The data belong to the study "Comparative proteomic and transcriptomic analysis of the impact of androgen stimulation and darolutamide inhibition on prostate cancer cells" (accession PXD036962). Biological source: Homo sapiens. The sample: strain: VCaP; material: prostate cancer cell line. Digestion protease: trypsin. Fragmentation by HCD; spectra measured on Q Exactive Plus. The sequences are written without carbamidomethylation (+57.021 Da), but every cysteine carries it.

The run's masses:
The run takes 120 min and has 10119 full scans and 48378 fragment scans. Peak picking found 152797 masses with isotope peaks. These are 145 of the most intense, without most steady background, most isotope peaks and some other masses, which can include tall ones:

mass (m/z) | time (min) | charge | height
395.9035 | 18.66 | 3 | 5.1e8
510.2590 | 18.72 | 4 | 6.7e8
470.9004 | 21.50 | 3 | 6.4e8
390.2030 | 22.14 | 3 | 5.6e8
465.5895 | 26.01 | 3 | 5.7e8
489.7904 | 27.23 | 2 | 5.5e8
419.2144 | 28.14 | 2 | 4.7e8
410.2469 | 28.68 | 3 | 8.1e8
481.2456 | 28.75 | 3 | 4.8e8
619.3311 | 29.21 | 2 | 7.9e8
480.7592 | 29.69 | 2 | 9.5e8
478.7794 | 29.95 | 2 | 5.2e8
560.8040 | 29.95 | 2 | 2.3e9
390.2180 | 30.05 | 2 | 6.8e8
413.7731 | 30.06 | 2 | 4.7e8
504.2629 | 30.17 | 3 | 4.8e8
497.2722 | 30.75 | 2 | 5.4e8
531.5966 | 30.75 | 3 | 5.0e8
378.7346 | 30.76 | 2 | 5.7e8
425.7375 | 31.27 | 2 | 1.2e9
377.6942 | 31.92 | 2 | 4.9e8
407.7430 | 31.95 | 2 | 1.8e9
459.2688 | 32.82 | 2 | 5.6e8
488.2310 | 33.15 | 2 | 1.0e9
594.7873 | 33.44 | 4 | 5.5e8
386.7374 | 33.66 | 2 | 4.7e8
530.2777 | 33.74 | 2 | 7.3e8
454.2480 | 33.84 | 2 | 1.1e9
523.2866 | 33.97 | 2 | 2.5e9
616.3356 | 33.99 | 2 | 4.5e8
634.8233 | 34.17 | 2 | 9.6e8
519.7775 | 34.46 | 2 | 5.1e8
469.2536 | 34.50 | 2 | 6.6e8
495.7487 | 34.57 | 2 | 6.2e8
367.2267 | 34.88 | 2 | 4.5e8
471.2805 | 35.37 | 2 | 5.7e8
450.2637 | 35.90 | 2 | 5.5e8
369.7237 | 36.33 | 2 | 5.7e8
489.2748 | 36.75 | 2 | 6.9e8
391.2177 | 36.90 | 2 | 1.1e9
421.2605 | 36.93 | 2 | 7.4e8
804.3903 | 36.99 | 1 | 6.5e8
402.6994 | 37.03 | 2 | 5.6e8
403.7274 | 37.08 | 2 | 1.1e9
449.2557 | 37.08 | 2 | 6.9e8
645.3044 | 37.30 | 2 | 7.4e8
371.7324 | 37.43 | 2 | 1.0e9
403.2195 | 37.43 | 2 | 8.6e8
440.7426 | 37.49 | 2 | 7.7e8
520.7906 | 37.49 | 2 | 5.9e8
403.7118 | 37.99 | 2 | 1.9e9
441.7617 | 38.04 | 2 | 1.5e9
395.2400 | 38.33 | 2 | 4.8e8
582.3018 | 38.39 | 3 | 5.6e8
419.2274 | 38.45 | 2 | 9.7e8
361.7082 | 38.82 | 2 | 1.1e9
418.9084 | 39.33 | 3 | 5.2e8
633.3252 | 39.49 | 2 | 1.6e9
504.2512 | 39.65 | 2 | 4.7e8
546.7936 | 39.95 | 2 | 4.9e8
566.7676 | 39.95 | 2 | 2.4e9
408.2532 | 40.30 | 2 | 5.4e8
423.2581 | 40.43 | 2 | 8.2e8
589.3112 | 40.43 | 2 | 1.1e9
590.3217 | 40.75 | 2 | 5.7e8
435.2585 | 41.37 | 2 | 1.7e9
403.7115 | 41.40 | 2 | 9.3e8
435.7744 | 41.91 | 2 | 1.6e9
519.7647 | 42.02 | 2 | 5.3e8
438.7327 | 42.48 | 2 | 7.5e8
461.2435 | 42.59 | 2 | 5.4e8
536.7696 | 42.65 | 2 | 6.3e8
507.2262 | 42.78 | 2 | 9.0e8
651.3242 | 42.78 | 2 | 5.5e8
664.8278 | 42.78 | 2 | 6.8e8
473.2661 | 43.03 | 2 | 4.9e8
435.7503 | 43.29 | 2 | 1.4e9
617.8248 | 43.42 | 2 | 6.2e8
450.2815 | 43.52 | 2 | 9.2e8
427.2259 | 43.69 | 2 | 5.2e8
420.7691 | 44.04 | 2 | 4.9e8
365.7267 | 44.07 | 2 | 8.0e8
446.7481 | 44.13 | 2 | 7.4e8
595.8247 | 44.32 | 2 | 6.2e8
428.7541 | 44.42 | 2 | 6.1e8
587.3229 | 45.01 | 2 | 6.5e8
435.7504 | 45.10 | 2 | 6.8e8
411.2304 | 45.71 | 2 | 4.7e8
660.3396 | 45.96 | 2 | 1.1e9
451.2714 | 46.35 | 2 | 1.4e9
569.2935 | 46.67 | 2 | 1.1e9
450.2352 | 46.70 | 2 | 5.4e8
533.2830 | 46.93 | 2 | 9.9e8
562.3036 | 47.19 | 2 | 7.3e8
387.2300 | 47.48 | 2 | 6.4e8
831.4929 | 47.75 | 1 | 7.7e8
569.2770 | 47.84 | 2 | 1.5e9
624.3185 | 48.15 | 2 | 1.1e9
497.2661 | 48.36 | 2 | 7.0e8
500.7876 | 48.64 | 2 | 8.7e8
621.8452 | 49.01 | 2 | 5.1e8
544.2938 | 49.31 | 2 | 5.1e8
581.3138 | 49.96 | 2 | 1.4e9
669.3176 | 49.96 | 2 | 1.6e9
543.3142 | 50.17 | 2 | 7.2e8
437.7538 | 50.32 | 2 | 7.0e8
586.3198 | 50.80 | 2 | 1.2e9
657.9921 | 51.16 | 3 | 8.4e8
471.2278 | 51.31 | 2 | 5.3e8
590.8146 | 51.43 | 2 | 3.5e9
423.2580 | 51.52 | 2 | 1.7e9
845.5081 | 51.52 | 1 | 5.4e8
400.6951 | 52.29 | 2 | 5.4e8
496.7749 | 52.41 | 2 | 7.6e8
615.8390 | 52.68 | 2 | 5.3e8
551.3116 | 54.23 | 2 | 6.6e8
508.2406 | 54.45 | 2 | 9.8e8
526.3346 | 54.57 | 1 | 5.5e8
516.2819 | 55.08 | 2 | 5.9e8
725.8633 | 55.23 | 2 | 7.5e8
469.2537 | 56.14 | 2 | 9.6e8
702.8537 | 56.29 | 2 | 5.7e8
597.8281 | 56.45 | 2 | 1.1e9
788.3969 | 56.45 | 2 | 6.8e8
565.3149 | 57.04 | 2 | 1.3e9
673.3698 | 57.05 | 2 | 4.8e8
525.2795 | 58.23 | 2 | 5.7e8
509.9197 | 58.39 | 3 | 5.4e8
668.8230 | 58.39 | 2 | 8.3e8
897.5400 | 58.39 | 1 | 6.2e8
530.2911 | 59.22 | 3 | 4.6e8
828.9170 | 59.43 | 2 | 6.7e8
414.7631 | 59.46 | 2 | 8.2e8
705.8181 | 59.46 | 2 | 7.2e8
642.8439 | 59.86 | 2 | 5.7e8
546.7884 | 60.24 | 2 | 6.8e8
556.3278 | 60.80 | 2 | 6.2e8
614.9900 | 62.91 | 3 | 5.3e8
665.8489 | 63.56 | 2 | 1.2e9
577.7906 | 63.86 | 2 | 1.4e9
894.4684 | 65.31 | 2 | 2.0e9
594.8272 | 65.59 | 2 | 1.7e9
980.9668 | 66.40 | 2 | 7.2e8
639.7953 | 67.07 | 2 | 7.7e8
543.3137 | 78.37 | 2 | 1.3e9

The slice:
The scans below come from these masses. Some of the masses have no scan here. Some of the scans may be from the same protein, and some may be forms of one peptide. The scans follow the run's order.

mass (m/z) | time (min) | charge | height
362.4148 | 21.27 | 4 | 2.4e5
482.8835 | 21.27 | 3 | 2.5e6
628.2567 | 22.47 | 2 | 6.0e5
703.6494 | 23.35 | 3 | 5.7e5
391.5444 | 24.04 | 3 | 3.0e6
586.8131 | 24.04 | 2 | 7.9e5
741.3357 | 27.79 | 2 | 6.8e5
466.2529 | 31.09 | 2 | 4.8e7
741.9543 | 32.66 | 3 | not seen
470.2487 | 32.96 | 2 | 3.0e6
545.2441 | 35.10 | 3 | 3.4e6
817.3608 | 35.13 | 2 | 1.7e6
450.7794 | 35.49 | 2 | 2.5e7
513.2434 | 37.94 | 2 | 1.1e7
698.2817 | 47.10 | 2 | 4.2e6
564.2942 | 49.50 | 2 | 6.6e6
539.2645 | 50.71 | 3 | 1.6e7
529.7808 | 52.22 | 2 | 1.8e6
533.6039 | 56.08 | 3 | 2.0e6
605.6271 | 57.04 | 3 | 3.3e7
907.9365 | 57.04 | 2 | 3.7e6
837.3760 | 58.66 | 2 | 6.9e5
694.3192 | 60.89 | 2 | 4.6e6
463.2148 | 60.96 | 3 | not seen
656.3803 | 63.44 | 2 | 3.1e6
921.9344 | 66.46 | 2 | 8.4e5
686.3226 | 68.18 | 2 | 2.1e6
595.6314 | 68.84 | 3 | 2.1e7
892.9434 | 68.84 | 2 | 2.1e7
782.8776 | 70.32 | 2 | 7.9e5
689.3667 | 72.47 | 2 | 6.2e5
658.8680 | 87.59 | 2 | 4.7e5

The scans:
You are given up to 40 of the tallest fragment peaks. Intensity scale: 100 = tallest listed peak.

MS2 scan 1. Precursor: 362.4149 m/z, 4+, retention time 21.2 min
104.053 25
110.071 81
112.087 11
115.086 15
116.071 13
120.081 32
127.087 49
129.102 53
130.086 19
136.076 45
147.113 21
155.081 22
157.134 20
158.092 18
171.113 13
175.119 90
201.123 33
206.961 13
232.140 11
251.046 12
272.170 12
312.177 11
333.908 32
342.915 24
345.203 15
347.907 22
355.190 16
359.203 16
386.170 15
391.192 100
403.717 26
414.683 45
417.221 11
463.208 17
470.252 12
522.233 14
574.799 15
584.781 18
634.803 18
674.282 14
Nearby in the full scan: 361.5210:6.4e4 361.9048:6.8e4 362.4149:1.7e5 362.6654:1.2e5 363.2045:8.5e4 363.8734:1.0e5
Peak annotations: 175.12 [y1]; 391.19 [y3]; 522.23 [y4]; 155.08 [b2]; 386.17 [b7^2]; 414.68 [b8^2]; 463.21 [b9^2]; 158.09 [y1-17]; 127.09 [a2]; 674.28 [PNHHMG internal]; 104.05 [immonium M]; 110.07 [immonium H]; 112.09 [immonium R-17]
Top candidate: GPPNHHMGPMSER
P(correct): 0.99

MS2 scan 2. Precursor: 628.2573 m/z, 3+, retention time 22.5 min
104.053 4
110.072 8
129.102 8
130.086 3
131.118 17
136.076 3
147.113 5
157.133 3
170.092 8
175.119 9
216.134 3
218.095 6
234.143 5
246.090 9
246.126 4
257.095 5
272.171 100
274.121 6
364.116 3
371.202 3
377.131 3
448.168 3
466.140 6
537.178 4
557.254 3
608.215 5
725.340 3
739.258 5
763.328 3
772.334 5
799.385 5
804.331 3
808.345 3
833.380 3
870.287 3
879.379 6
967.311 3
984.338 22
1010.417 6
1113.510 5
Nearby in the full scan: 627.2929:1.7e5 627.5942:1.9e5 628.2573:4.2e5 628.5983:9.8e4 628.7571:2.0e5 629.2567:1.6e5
Peak annotations: 147.11 [y1]; 234.14 [y2]; 371.20 [y3]; 799.39 [y6]; 1113.51 [y9]; 557.25 [y9^2]; 804.33 [y13^2]; 274.12 [b2]; 129.10 [y1-18]; 130.09 [y1-17]; 216.13 [y2-18]; 772.33 [y13-64^2]; 246.13 [a2]; 104.05 [immonium M]; 110.07 [immonium H]; 136.08 [immonium Y]
Top candidate: LCSM(ox)EMGQEHQYHSK as its M+2 isotope
P(correct): 0.50
Lower-ranked matches: LCSMEM(ox)GQEHQYHSK as its M+2 isotope, 0.35
Too few site-determining ions to place the modification firmly.

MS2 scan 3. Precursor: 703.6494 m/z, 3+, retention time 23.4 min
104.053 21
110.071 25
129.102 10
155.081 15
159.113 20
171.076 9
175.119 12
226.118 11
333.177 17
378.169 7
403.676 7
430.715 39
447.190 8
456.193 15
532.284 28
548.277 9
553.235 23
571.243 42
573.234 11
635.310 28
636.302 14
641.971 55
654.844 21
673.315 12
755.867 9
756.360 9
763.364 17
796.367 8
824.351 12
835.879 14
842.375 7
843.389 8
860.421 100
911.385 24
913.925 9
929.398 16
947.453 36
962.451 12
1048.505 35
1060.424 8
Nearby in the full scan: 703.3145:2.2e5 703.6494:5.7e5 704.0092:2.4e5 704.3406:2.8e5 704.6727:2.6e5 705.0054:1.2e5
Peak annotations: 175.12 [y1]; 548.28 [y5]; 635.31 [y6]; 763.36 [y7]; 860.42 [y8]; 430.72 [y8^2]; 947.45 [y9]; 1048.51 [y10]; 571.24 [b6]; 378.17 [b8^2]; 842.38 [b9]; 929.40 [b10]; 1060.42 [b11]; 824.35 [b17^2]; 843.39 [y8-17]; 553.24 [b6-18]; 911.39 [b10-18]; 456.19 [b10-18^2]; 226.12 [PQ internal]; 104.05 [immonium M]; 110.07 [immonium H]
Top candidate: HSSTSAPSSSMTSPQSSQASR as its M+1 isotope
P(correct): 0.99

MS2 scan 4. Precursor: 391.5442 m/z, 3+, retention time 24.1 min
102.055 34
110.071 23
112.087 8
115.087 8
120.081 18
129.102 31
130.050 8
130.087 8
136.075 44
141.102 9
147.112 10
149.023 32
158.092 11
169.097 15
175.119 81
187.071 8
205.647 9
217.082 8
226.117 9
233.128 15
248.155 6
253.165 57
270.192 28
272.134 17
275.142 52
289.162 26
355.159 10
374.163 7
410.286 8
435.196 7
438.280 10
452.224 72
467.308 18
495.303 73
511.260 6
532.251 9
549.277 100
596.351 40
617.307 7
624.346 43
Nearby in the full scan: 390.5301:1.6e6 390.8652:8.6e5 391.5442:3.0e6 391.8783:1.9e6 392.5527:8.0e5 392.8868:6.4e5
Peak annotations: 175.12 [y1]; 289.16 [y2]; 452.22 [y3]; 549.28 [y4]; 275.14 [y4^2]; 270.19 [b2]; 438.28 [b4]; 495.30 [b5]; 248.16 [b5^2]; 624.35 [b6]; 158.09 [y1-17]; 272.13 [y2-17]; 435.20 [y3-17]; 532.25 [y4-17]; 253.17 [b2-17]; 410.29 [a4]; 467.31 [a5]; 596.35 [a6]; 141.10 [PA-28 internal]; 169.10 [PA internal]; 187.07 [GE internal]; 226.12 [PAG internal]; 355.16 [PAGE internal]; 102.06 [immonium E]; 112.09 [immonium R-17]; 136.08 [immonium Y]
Top candidate: LRPAGEPYNR
P(correct): 0.99

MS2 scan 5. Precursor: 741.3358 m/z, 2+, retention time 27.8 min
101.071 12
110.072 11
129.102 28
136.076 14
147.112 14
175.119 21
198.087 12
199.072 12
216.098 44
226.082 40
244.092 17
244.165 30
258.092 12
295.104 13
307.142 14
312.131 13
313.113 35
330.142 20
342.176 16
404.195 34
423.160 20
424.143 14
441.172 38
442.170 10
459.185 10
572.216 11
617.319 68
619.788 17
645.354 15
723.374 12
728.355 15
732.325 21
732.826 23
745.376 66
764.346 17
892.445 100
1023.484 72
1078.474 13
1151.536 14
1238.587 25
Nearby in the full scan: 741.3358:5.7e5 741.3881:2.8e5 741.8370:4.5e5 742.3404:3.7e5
Peak annotations: 147.11 [y1]; 307.14 [y2]; 404.20 [y3]; 617.32 [y5]; 745.38 [y6]; 892.45 [y7]; 1023.48 [y8]; 1151.54 [y9]; 1238.59 [y10]; 619.79 [y10^2]; 244.09 [b2]; 459.19 [b4]; 1078.47 [b9]; 129.10 [y1-18]; 728.36 [y6-17]; 226.08 [b2-18]; 313.11 [b3-18]; 441.17 [b4-18]; 572.22 [b5-18]; 216.10 [a2]; 732.33 [precursor-18^2]; 732.83 [precursor-17^2]; 258.09 [PC internal]; 312.13 [NSQ-18 internal]; 330.14 [NSQ internal]; 101.07 [immonium Q]
Top candidate: ENSQMFQGRPCK
P(correct): 0.99

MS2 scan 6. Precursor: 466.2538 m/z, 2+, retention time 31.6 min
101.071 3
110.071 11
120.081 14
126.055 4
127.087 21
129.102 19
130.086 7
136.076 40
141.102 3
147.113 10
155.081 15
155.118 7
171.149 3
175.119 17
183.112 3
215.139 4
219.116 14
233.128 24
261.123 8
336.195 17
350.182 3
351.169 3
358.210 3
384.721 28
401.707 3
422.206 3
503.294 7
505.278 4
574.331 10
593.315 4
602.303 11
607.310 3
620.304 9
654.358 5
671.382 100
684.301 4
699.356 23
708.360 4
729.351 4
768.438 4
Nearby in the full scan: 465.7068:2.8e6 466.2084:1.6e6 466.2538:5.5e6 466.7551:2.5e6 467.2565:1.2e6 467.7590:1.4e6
Peak annotations: 175.12 [y1]; 503.29 [y4]; 574.33 [y5]; 671.38 [y6]; 336.20 [y6^2]; 768.44 [y7]; 384.72 [y7^2]; 261.12 [b2]; 654.36 [y6-17]; 233.13 [a2]; 101.07 [immonium Q]; 136.08 [immonium Y]
Top candidate: YPPASQLR
P(correct): 0.99

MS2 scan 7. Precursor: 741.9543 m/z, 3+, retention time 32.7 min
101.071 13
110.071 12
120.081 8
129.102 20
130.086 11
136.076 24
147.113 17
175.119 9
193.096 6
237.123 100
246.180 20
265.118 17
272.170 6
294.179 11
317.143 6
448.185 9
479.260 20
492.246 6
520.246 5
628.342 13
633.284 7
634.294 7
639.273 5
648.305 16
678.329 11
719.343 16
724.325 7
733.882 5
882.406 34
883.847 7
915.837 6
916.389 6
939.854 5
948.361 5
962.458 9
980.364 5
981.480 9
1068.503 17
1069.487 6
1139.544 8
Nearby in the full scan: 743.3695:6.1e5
Peak annotations: 147.11 [y1]; 246.18 [y2]; 492.25 [y4]; 639.27 [y5]; 915.84 [y15^2]; 980.36 [y16^2]; 265.12 [b2]; 129.10 [y1-18]; 130.09 [y1-17]; 883.85 [y15-64^2]; 948.36 [y16-64^2]; 237.12 [a2]; 101.07 [immonium Q]; 110.07 [immonium H]; 136.08 [immonium Y]
Top candidate: TYEGM(ox)MHSSCQQEM(ox)MDVK
P(correct): 0.40
Lower-ranked matches: TYEGMM(ox)HSSCQQEM(ox)MDVK, 0.35; TYEGM(ox)M(ox)HSSCQQEMMDVK, 0.10
Too few site-determining ions to place the modification firmly.

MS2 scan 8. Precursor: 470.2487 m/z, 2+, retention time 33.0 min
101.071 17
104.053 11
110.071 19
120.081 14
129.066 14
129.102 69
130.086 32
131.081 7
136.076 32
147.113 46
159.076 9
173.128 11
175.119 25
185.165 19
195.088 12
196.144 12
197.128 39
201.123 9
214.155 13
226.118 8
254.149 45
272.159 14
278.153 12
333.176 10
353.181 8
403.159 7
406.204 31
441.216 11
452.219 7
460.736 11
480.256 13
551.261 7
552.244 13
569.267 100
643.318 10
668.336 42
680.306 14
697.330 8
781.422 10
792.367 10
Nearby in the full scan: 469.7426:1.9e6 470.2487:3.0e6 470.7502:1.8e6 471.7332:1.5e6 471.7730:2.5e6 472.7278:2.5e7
Peak annotations: 175.12 [y1]; 406.20 [y4]; 569.27 [y5]; 668.34 [y6]; 781.42 [y7]; 159.08 [b2]; 272.16 [b3]; 551.26 [y5-18]; 552.24 [y5-17]; 254.15 [b3-18]; 131.08 [a2]; 173.13 [SL-28 internal]; 201.12 [SL internal]; 136.08 [immonium Y]
Top candidate: ASLVYGSSR
P(correct): 0.99

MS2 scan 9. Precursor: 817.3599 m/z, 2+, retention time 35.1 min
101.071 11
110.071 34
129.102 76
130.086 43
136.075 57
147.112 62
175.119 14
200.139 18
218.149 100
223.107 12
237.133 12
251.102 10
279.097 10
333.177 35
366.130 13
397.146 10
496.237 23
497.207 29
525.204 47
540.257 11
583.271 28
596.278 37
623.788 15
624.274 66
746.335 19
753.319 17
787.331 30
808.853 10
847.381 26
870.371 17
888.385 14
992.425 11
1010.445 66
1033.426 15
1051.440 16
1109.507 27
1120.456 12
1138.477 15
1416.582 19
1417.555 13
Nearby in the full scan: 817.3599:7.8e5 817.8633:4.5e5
Peak annotations: 147.11 [y1]; 218.15 [y2]; 333.18 [y3]; 496.24 [y4]; 583.27 [y5]; 746.34 [y6]; 847.38 [y7]; 1010.45 [y8]; 1109.51 [y9]; 623.79 [y10^2]; 525.20 [b6]; 624.27 [b7]; 787.33 [b8]; 888.39 [b9]; 1051.44 [b10]; 1138.48 [b11]; 1416.58 [b13]; 129.10 [y1-18]; 130.09 [y1-17]; 200.14 [y2-18]; 992.43 [y8-18]; 497.21 [y8-17^2]; 870.37 [b9-18]; 1033.43 [b10-18]; 1120.46 [b11-18]; 101.07 [a2]; 596.28 [a7]; 808.85 [precursor-17^2]; 223.11 [YS-28 internal]; 237.13 [HV internal]; 251.10 [YS internal]; 279.10 [YD internal]; 366.13 [SYD internal]; 397.15 [SGDH internal]; 110.07 [immonium H]; 136.08 [immonium Y]
Top candidate: GASGDHVYTYSYDAK
P(correct): 0.99

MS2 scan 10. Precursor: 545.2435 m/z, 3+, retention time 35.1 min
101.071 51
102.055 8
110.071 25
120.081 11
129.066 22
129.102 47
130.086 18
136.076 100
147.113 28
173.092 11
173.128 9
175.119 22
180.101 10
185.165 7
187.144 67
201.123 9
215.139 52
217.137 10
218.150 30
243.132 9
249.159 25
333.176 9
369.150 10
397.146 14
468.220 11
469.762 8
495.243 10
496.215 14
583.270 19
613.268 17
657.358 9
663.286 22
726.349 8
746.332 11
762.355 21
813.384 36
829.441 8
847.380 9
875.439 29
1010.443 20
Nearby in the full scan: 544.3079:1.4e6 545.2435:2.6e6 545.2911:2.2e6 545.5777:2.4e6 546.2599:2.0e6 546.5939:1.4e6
Same neutral mass as scan 9, in a different charge state and at about the same time. Shared peaks include that scan's y1, y2, y3, y5, y6, y7 and y8.
Peak annotations: 147.11 [y1]; 218.15 [y2]; 333.18 [y3]; 583.27 [y5]; 746.33 [y6]; 847.38 [y7]; 1010.44 [y8]; 129.07 [b2]; 129.10 [y1-18]; 130.09 [y1-17]; 201.12 [y2-17]; 101.07 [a2]; 397.15 [SGDH internal]; 110.07 [immonium H]; 136.08 [immonium Y]
Top candidate: GASGDHVYTYSYDAK
P(correct): 0.99

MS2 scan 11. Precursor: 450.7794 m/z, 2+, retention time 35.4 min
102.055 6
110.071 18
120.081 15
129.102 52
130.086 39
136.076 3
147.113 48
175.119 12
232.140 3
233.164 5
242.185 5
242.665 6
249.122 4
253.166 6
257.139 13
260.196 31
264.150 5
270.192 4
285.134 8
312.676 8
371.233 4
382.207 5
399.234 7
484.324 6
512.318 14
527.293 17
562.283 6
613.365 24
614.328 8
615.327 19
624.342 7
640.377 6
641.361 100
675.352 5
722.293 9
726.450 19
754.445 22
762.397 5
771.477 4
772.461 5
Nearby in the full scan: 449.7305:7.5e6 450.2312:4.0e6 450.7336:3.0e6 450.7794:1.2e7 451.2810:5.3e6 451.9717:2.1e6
Peak annotations: 147.11 [y1]; 260.20 [y2]; 270.19 [b2]; 399.23 [b3]; 512.32 [b4]; 641.36 [b5]; 754.45 [b6]; 129.10 [y1-18]; 130.09 [y1-17]; 242.19 [y2-18]; 253.17 [b2-17]; 382.21 [b3-17]; 484.32 [a4]; 613.37 [a5]; 726.45 [a6]; 102.06 [immonium E]
Top candidate: LREIELK
P(correct): 0.55
Lower-ranked matches: IREIELK, 0.35; IRELELK, 0.10
The sequence fits with Ile and with Leu.

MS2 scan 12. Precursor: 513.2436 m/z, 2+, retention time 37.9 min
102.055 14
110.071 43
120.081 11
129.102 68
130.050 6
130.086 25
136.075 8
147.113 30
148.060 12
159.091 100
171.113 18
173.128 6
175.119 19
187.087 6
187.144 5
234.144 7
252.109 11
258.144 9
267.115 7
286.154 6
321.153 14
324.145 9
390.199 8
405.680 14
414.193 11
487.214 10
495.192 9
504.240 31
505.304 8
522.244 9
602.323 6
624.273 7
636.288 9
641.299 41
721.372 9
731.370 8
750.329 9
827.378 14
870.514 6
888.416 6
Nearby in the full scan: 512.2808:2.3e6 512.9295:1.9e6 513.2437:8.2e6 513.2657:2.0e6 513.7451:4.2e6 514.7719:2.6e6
Peak annotations: 147.11 [y1]; 390.20 [y3]; 504.24 [y4]; 641.30 [y5]; 321.15 [y5^2]; 827.38 [y6]; 414.19 [y6^2]; 522.24 [b4]; 636.29 [b5]; 750.33 [b6]; 129.10 [y1-18]; 130.09 [y1-17]; 258.14 [y2-18]; 487.21 [y4-17]; 624.27 [y5-17]; 405.68 [y6-17^2]; 171.11 [a2]; 252.11 [HN internal]; 324.15 [WH internal]; 495.19 [HNNE internal]; 102.06 [immonium E]; 110.07 [immonium H]; 159.09 [immonium W]
Top candidate: (fo)-GIWHNNEK
P(correct): 0.85

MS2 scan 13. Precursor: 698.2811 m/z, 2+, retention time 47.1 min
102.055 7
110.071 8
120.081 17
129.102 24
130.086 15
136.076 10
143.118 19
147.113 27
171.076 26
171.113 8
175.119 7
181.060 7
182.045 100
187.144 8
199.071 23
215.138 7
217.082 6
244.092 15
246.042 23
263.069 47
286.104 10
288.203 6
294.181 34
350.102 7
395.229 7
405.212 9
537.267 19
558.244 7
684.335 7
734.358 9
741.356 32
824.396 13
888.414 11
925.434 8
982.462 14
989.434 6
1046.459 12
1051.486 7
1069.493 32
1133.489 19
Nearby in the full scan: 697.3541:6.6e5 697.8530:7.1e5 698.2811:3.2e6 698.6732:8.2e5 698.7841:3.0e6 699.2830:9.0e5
Peak annotations: 147.11 [y1]; 294.18 [y2]; 537.27 [y4]; 684.34 [y5]; 741.36 [y6]; 989.43 [y8]; 1046.46 [y9]; 1133.49 [y10]; 263.07 [b2]; 350.10 [b3]; 129.10 [y1-18]; 130.09 [y1-17]; 405.21 [y3-18]; 824.40 [y7-64]; 925.43 [y8-64]; 982.46 [y9-64]; 1069.49 [y10-64]; 558.24 [y10-18^2]; 199.07 [b2-64]; 286.10 [b3-64]; 102.06 [immonium E]; 120.08 [immonium F]
Top candidate: DM(ox)SGTM(ox)GFNEFK
P(correct): 0.99

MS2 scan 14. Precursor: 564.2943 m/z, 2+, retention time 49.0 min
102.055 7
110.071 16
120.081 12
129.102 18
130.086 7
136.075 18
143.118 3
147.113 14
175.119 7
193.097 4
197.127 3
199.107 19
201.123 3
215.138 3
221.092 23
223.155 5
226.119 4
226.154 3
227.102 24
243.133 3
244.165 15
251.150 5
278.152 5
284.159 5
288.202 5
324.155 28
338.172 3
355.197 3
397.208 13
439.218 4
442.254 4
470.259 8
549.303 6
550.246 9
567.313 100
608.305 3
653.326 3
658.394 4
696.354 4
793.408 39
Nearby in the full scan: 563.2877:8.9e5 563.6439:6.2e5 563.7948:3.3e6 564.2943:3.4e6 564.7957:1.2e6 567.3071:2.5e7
Peak annotations: 147.11 [y1]; 244.17 [y2]; 470.26 [y4]; 567.31 [y5]; 284.16 [y5^2]; 696.35 [y6]; 793.41 [y7]; 397.21 [y7^2]; 221.09 [b2]; 129.10 [y1-18]; 130.09 [y1-17]; 226.15 [y2-18]; 355.20 [y3-18]; 549.30 [y5-18]; 193.10 [a2]; 199.11 [PE-28 internal]; 227.10 [PE internal]; 324.16 [PEP internal]; 550.25 [PEPPE internal]; 102.06 [immonium E]; 136.08 [immonium Y]
Top candidate: YGIPEPPEPK as its M+1 isotope
P(correct): 0.90

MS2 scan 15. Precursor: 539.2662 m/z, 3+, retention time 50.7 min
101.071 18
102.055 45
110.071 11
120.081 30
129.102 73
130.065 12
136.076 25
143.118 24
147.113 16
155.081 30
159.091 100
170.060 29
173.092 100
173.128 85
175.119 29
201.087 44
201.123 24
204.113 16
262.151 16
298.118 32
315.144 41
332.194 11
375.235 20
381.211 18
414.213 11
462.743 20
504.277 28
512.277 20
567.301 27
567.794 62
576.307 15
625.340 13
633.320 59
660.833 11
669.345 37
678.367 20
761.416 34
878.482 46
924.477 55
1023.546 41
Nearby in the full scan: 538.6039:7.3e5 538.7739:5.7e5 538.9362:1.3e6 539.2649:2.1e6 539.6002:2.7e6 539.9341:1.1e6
Peak annotations: 175.12 [y1]; 625.34 [y5]; 143.12 [a2]; 102.06 [immonium E]; 110.07 [immonium H]
Top candidate: GLSTAEM(ox)NAVEAIHR as its M+1 isotope
P(correct): 0.25
Lower-ranked matches: KHETQSLALDACSR, 0.10; GLSTAEM(ox)N(deam)AVEAIHR, 0.05

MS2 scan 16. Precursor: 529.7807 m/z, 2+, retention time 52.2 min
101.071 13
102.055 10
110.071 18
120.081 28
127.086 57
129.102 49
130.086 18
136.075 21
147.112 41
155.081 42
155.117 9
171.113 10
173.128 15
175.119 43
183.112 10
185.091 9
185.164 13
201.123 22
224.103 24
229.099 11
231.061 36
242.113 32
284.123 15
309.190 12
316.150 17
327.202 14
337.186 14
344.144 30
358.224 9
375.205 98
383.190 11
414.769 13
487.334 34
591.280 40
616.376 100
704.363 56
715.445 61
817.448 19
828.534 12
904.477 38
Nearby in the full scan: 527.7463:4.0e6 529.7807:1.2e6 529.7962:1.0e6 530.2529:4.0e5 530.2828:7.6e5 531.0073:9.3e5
Peak annotations: 147.11 [y1]; 375.21 [y3]; 591.28 [y5]; 704.36 [y6]; 817.45 [y7]; 904.48 [y8]; 155.08 [b2]; 242.11 [b3]; 129.10 [y1-18]; 130.09 [y1-17]; 224.10 [b3-18]; 337.19 [b4-18]; 127.09 [a2]; 173.13 [SL-28 internal]; 183.11 [SL-18 internal]; 185.09 [PS internal]; 201.12 [SL internal]; 229.10 [PM internal]; 102.06 [immonium E]
Top candidate: GPSLLSEPMK
P(correct): 0.99

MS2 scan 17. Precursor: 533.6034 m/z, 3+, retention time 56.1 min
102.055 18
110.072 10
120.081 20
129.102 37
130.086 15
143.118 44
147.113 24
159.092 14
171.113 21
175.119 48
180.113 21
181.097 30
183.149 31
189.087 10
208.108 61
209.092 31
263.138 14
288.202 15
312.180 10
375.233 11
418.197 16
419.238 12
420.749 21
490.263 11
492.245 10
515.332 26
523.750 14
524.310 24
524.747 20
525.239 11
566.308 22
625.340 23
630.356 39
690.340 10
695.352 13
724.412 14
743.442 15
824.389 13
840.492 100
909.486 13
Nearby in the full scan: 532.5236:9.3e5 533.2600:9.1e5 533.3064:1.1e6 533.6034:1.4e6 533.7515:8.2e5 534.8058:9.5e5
Peak annotations: 175.12 [y1]; 312.18 [y2]; 625.34 [y5]; 724.41 [y6]; 909.49 [y8]; 171.11 [b2]; 143.12 [a2]; 102.06 [immonium E]; 110.07 [immonium H]
Top candidate: GLSTAEMNAVEAIHR
P(correct): 0.90
Probably co-isolated: QPPIDNIIR/2 at m/z 533.31, with 288.20 [y2]; 515.33 [y4]; 630.36 [y5]; 743.44 [y6]; 840.49 [y7]

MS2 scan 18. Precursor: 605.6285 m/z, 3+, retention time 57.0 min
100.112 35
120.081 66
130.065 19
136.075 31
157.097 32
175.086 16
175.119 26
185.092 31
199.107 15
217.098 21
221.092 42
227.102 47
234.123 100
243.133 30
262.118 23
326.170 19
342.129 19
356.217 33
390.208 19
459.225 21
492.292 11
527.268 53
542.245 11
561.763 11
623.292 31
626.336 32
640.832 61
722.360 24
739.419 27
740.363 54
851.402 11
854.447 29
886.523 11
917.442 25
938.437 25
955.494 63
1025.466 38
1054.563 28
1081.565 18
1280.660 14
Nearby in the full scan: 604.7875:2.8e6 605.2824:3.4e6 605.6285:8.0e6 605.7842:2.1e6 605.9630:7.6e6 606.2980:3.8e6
Peak annotations: 175.12 [y1]; 390.21 [y3]; 527.27 [y4]; 626.34 [y5]; 739.42 [y6]; 854.45 [y7]; 955.49 [y8]; 1054.56 [y9]; 1280.66 [y11]; 640.83 [y11^2]; 262.12 [b2]; 740.36 [y13-17^2]; 234.12 [a2]; 199.11 [PE-28 internal]; 227.10 [PE internal]; 326.17 [PEV internal]; 342.13 [DPE internal]; 542.25 [PEVTD internal]; 120.08 [immonium F]
Top candidate: NFGTDPEVTDLVHNTR
P(correct): 0.99

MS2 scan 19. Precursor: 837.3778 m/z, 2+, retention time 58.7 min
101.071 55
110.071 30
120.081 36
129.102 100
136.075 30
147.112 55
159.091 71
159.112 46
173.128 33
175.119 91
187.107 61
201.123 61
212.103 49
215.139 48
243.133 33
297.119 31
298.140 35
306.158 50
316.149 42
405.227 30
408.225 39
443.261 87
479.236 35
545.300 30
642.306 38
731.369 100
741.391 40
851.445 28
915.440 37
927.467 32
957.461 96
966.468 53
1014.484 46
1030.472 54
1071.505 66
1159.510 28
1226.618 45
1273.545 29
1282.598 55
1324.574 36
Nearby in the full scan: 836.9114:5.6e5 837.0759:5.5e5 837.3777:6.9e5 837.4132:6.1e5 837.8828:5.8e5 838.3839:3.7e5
Peak annotations: 175.12 [y1]; 306.16 [y2]; 405.23 [y3]; 915.44 [y7]; 1030.47 [y8]; 1159.51 [y9]; 1273.55 [y10]; 187.11 [b2]; 851.45 [y7-64]; 966.47 [y8-64]; 1324.57 [y11-64]; 159.11 [a2]; 136.08 [immonium Y]
Top candidate: VSVDNEDSYM(ox)LVMR
P(correct): 0.99
Probably co-isolated: KIDAAQNWLADPNGGPEGEEQIR/3 at m/z 836.74, with 545.30 [y4]; 731.37 [y6]; 741.39 [b7]; 927.47 [b8]; 957.46 [y8]; 1014.48 [y9]; 1071.51 [y10]; 1226.62 [b11]; 1282.60 [y12]

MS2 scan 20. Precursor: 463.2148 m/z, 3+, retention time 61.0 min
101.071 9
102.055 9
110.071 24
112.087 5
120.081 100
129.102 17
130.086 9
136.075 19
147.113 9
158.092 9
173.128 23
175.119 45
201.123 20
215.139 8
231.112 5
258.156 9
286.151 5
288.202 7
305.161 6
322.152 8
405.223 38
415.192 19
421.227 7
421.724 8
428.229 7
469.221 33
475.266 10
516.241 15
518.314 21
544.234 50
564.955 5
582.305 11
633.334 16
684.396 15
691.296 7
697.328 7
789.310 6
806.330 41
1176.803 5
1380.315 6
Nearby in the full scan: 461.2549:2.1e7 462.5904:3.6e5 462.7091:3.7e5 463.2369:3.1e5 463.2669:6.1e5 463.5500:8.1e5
Peak annotations: 175.12 [y1]; 322.15 [y2]; 469.22 [y3]; 582.31 [y4]; 697.33 [y5]; 286.15 [b2]; 415.19 [b3]; 544.23 [b4]; 691.30 [b5]; 806.33 [b6]; 158.09 [y1-17]; 405.22 [y3-64]; 633.33 [y5-64]; 789.31 [b6-17]; 258.16 [a2]; 516.24 [a4]; 102.06 [immonium E]; 112.09 [immonium R-17]; 120.08 [immonium F]
Top candidate: REEEFDLFM(ox)R
P(correct): 0.99

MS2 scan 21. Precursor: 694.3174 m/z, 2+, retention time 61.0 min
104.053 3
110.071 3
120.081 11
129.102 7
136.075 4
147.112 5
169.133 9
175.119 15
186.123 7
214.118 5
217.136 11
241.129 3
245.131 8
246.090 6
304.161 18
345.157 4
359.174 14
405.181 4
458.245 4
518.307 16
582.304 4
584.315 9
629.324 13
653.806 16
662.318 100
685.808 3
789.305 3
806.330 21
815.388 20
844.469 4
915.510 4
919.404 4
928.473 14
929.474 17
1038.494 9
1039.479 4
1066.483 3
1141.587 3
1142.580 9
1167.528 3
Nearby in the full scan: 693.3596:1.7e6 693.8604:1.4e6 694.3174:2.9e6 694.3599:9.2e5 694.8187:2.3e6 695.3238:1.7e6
Same neutral mass as scan 20, at another charge and at about the same time. Recurring here: that scan's b6, y1 and y4.
Peak annotations: 175.12 [y1]; 582.30 [y4]; 806.33 [b6]; 1066.48 [b8]; 518.31 [y4-64]; 1167.53 [y9-64]; 789.31 [b6-17]; 662.32 [precursor-64^2]; 685.81 [precursor-17^2]; 104.05 [immonium M]; 120.08 [immonium F]
Top candidate: REEEFDLFM(ox)R
P(correct): 0.90
Probably co-isolated: IMNVIGEPIDER/2 at m/z 693.36, with 245.13 [b2]; 304.16 [y2]; 359.17 [b3]; 458.25 [b4]; 629.32 [y5]; 815.39 [y7]; 928.47 [y8]; 1141.59 [y10]

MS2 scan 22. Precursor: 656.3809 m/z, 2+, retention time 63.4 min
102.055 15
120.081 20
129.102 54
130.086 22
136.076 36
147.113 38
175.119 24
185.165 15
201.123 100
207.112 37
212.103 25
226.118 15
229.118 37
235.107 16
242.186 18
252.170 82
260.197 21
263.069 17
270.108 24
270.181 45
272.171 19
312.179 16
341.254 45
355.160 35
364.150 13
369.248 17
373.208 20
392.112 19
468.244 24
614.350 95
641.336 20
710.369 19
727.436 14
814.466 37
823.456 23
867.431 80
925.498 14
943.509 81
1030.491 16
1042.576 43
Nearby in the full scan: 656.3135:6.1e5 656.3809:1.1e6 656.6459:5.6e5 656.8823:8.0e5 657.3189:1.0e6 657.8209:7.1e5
Peak annotations: 147.11 [y1]; 260.20 [y2]; 614.35 [y5]; 727.44 [y6]; 814.47 [y7]; 943.51 [y8]; 1042.58 [y9]; 270.18 [b2]; 369.25 [b3]; 130.09 [y1-17]; 925.50 [y8-18]; 252.17 [b2-18]; 129.10 [a1]; 242.19 [a2]; 341.25 [a3]; 201.12 [SL internal]; 226.12 [PQ internal]; 229.12 [VE internal]; 355.16 [PQE internal]; 468.24 [LPQE internal]; 102.06 [immonium E]
Top candidate: K(fo)LVESLPQEIK
P(correct): 0.60
Lower-ranked matches: (fo)-KLVESLPQEIK, 0.25
Too few site-determining ions to place the modification firmly.

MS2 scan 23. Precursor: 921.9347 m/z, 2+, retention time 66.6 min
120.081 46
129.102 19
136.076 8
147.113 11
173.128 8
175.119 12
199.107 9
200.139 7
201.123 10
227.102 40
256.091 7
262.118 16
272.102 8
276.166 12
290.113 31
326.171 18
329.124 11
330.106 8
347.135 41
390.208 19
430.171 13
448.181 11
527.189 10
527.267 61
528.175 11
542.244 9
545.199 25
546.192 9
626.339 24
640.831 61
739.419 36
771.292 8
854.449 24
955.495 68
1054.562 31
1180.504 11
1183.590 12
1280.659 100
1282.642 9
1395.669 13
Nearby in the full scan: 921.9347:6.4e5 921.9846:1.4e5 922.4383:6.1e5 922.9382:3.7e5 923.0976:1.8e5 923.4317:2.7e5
Compared with scan 18, this peptide measures about 27.99 Da heavier. The peaks in common include scan 18's y4, y5, y6, y7, y8, y9, y11 and y11^2. Shifted by that mass: that scan's b2 to 290.11.
Peak annotations: 175.12 [y1]; 276.17 [y2]; 390.21 [y3]; 527.27 [y4]; 626.34 [y5]; 739.42 [y6]; 854.45 [y7]; 955.50 [y8]; 1054.56 [y9]; 1280.66 [y11]; 640.83 [y11^2]; 290.11 [b2]; 347.14 [b3]; 448.18 [b4]; 272.10 [b2-18]; 329.12 [b3-18]; 330.11 [b3-17]; 430.17 [b4-18]; 545.20 [b5-18]; 771.29 [b7-18]; 262.12 [a2]; 173.13 [VT-28 internal]; 199.11 [PE-28 internal]; 201.12 [VT internal]; 227.10 [PE internal]; 326.17 [PEV internal]; 542.24 [PEVTD internal]; 120.08 [immonium F]
Top candidate: (fo)-NFGTDPEVTDLVHNTR
P(correct): 0.85

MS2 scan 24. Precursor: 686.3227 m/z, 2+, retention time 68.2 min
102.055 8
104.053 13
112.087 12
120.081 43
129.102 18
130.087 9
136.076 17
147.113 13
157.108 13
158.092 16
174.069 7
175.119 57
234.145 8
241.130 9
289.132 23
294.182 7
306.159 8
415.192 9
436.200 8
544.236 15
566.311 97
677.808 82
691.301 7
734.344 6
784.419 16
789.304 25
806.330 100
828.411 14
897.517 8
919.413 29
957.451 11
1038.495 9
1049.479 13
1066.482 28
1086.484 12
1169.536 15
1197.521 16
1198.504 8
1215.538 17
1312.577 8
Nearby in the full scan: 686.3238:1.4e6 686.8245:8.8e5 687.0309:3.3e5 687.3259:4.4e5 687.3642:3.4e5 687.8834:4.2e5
Relative to scan 21, the neutral mass is about 15.99 Da lighter. Shared peaks include scan 21's b6, b8 and y1. Moved by the same mass: that scan's y4 to 566.31.
Peak annotations: 175.12 [y1]; 306.16 [y2]; 566.31 [y4]; 828.41 [y6]; 957.45 [y7]; 1086.48 [y8]; 1215.54 [y9]; 415.19 [b3]; 544.24 [b4]; 691.30 [b5]; 806.33 [b6]; 919.41 [b7]; 1066.48 [b8]; 1197.52 [b9]; 157.11 [y1-18]; 158.09 [y1-17]; 289.13 [y2-17]; 436.20 [y3-17]; 1198.50 [y9-17]; 789.30 [b6-17]; 677.81 [precursor-17^2]; 102.06 [immonium E]; 104.05 [immonium M]; 112.09 [immonium R-17]; 120.08 [immonium F]
Top candidate: REEEFDLFMR
P(correct): 0.99

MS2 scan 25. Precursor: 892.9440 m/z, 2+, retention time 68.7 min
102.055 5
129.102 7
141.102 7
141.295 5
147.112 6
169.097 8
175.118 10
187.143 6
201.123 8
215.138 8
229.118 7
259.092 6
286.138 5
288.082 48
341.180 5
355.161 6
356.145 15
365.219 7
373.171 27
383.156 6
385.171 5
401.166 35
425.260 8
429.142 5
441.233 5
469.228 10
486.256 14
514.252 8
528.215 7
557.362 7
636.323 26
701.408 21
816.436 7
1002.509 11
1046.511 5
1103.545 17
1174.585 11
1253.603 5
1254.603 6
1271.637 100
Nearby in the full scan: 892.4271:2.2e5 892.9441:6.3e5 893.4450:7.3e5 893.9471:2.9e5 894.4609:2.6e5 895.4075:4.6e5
Peak annotations: 175.12 [y1]; 425.26 [y3]; 701.41 [y5]; 816.44 [y6]; 1046.51 [y8]; 1103.55 [y9]; 1174.59 [y10]; 1271.64 [y11]; 636.32 [y11^2]; 288.08 [b3]; 401.17 [b4]; 514.25 [b5]; 1254.60 [y11-17]; 383.16 [b4-18]; 373.17 [a4]; 486.26 [a5]; 141.10 [PA-28 internal]; 169.10 [PA internal]; 201.12 [DL-28 internal]; 229.12 [DL internal]; 102.06 [immonium E]
Top candidate: GDDLLPAGTEDYIHIR
P(correct): 0.99

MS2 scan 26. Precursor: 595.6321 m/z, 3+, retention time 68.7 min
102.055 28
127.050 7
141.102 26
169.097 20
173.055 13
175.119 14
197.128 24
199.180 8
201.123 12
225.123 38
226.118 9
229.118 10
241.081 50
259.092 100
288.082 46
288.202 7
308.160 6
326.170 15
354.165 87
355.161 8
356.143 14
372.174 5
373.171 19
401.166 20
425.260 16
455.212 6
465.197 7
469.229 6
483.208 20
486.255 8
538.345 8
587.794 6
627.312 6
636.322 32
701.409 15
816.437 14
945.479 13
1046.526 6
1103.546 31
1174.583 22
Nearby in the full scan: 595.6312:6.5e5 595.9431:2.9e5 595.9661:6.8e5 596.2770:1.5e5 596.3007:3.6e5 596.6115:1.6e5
Same neutral mass as scan 25, in a different charge state and at about the same time. Recurring here: that scan's y1, y3, y5, y6, y8, y9, y10 and y11^2.
Peak annotations: 175.12 [y1]; 288.20 [y2]; 425.26 [y3]; 538.35 [y4]; 701.41 [y5]; 816.44 [y6]; 945.48 [y7]; 1046.53 [y8]; 1103.55 [y9]; 1174.58 [y10]; 587.79 [y10^2]; 636.32 [y11^2]; 173.06 [b2]; 288.08 [b3]; 401.17 [b4]; 627.31 [y11-18^2]; 373.17 [a4]; 226.12 [PAG internal]; 102.06 [immonium E]
Top candidate: GDDLLPAGTEDYIHIR
P(correct): 0.99

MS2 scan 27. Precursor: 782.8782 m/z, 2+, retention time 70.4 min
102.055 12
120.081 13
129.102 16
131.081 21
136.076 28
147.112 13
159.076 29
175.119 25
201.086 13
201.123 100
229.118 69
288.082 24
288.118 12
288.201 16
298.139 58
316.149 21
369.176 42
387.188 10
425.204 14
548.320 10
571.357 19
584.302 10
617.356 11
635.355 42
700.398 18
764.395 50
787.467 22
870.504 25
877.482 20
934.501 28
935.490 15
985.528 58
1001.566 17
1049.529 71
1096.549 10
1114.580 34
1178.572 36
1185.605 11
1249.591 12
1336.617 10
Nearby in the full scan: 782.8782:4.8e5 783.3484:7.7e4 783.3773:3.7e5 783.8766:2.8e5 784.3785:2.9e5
Peak annotations: 175.12 [y1]; 288.20 [y2]; 548.32 [y4]; 635.36 [y5]; 764.40 [y6]; 877.48 [y7]; 934.50 [y8]; 1049.53 [y9]; 1178.57 [y10]; 1249.59 [y11]; 1336.62 [y12]; 229.12 [b2]; 316.15 [b3]; 387.19 [b4]; 571.36 [y5-64]; 700.40 [y6-64]; 870.50 [y8-64]; 985.53 [y9-64]; 1185.61 [y11-64]; 298.14 [b3-18]; 369.18 [b4-18]; 201.12 [a2]; 131.08 [SA-28 internal]; 159.08 [SA internal]; 201.09 [AE internal]; 288.12 [SAE internal]; 102.06 [immonium E]
Top candidate: DLSAEN(deam)GLESLM(ox)LR
P(correct): 0.98

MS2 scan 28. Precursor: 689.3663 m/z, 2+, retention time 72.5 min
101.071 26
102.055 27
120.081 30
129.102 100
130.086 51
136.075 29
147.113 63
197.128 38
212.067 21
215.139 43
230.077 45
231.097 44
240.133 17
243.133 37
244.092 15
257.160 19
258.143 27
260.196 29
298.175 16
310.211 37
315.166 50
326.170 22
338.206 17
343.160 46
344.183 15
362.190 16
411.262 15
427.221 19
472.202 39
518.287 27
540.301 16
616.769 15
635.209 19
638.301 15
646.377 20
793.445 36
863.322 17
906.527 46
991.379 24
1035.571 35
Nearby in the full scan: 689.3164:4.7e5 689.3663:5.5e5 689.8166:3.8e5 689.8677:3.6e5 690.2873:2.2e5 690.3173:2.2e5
Peak annotations: 147.11 [y1]; 260.20 [y2]; 518.29 [y4]; 646.38 [y5]; 793.45 [y6]; 906.53 [y7]; 1035.57 [y8]; 230.08 [b2]; 343.16 [b3]; 472.20 [b4]; 129.10 [y1-18]; 130.09 [y1-17]; 212.07 [b2-18]; 315.17 [a3]; 215.14 [LE-28 internal]; 240.13 [KE-18 internal]; 243.13 [LE internal]; 258.14 [KE internal]; 102.06 [immonium E]; 120.08 [immonium F]
Top candidate: (fo)-SNLELFKEELK
P(correct): 0.90

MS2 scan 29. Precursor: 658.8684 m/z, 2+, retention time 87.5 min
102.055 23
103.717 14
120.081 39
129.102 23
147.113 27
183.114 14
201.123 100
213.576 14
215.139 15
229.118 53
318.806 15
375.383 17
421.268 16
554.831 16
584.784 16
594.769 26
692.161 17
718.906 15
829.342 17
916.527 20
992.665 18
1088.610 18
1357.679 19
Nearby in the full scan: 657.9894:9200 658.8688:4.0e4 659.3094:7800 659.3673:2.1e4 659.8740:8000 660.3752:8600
Peak annotations: no assignments
Top candidate: none found

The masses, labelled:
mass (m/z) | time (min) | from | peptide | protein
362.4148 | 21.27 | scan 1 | GPPNHHMGPMSER | WDR33
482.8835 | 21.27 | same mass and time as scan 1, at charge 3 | GPPNHHMGPMSER | WDR33
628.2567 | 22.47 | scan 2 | LCSM(ox)EMGQEHQYHSK as its M+2 isotope (only a guess) | CADPS, if the peptide is right
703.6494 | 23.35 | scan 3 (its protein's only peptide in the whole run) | HSSTSAPSSSMTSPQSSQASR as its M+1 isotope | MYT1 (rests on one peptide)
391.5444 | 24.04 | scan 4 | LRPAGEPYNR | PRR12
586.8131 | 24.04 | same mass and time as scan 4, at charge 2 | LRPAGEPYNR | PRR12
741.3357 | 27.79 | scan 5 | ENSQMFQGRPCK | CPD
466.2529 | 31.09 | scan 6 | YPPASQLR | CPD
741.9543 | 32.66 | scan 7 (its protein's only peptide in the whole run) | TYEGM(ox)MHSSCQQEM(ox)MDVK (site uncertain) | LYPLA1 (rests on one peptide)
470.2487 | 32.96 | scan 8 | ASLVYGSSR | PRR12
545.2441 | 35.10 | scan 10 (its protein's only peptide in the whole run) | GASGDHVYTYSYDAK | PIGN (rests on one peptide)
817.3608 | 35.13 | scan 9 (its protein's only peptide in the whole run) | GASGDHVYTYSYDAK | PIGN (rests on one peptide)
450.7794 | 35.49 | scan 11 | LREIELK (I or L uncertain) | U2SURP (or a close relative)
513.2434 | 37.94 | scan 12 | (fo)-GIWHNNEK | CKMT1A
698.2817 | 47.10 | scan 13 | DM(ox)SGTM(ox)GFNEFK | SRI
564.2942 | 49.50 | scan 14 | YGIPEPPEPK as its M+1 isotope | -
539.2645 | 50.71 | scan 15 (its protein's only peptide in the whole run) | GLSTAEM(ox)NAVEAIHR as its M+1 isotope (only a guess) | ST7, if the peptide is right (rests on one peptide)
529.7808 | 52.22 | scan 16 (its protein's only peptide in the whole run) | GPSLLSEPMK | VSIG10 (rests on one peptide)
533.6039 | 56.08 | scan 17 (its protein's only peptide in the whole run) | GLSTAEMNAVEAIHR | ST7 (rests on one peptide)
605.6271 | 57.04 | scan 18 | NFGTDPEVTDLVHNTR | CPD
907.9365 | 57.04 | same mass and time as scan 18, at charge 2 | NFGTDPEVTDLVHNTR | CPD
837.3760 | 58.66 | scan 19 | VSVDNEDSYM(ox)LVMR | PIP4K2C
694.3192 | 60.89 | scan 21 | REEEFDLFM(ox)R | SMARCA2
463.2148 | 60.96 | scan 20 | REEEFDLFM(ox)R | SMARCA2
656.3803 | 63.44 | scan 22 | K(fo)LVESLPQEIK (site uncertain) | MRPL12
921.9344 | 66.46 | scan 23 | (fo)-NFGTDPEVTDLVHNTR | CPD
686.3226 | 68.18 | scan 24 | REEEFDLFMR | SMARCA2
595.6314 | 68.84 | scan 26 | GDDLLPAGTEDYIHIR | EIF1B (or a close relative)
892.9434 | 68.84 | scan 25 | GDDLLPAGTEDYIHIR | EIF1B (or a close relative)
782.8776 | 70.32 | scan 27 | DLSAEN(deam)GLESLM(ox)LR | CPD
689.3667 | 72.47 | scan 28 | (fo)-SNLELFKEELK | U2SURP
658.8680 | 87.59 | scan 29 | not assigned | -

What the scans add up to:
- Scans 4 and 8: 2 peptides of Proline-rich protein 12 (PRR12, Q9ULL5). These scans cover residues 28-36 and 1933-1942 of its 2036 residues.
- Scans 5, 6, 18, 23 and 27: 4 peptides of Carboxypeptidase D (CPD, O75976). These scans cover residues 356-363, 584-599, 710-721 and 908-921 of its 1380 residues.
- Scans 11 and 28: 2 peptides of U2 snRNP-associated SURP motif-containing protein (U2SURP, O15042). These scans cover residues 202-212 and 844-850 of its 1029 residues. 1 of the peptides could also come from a close relative.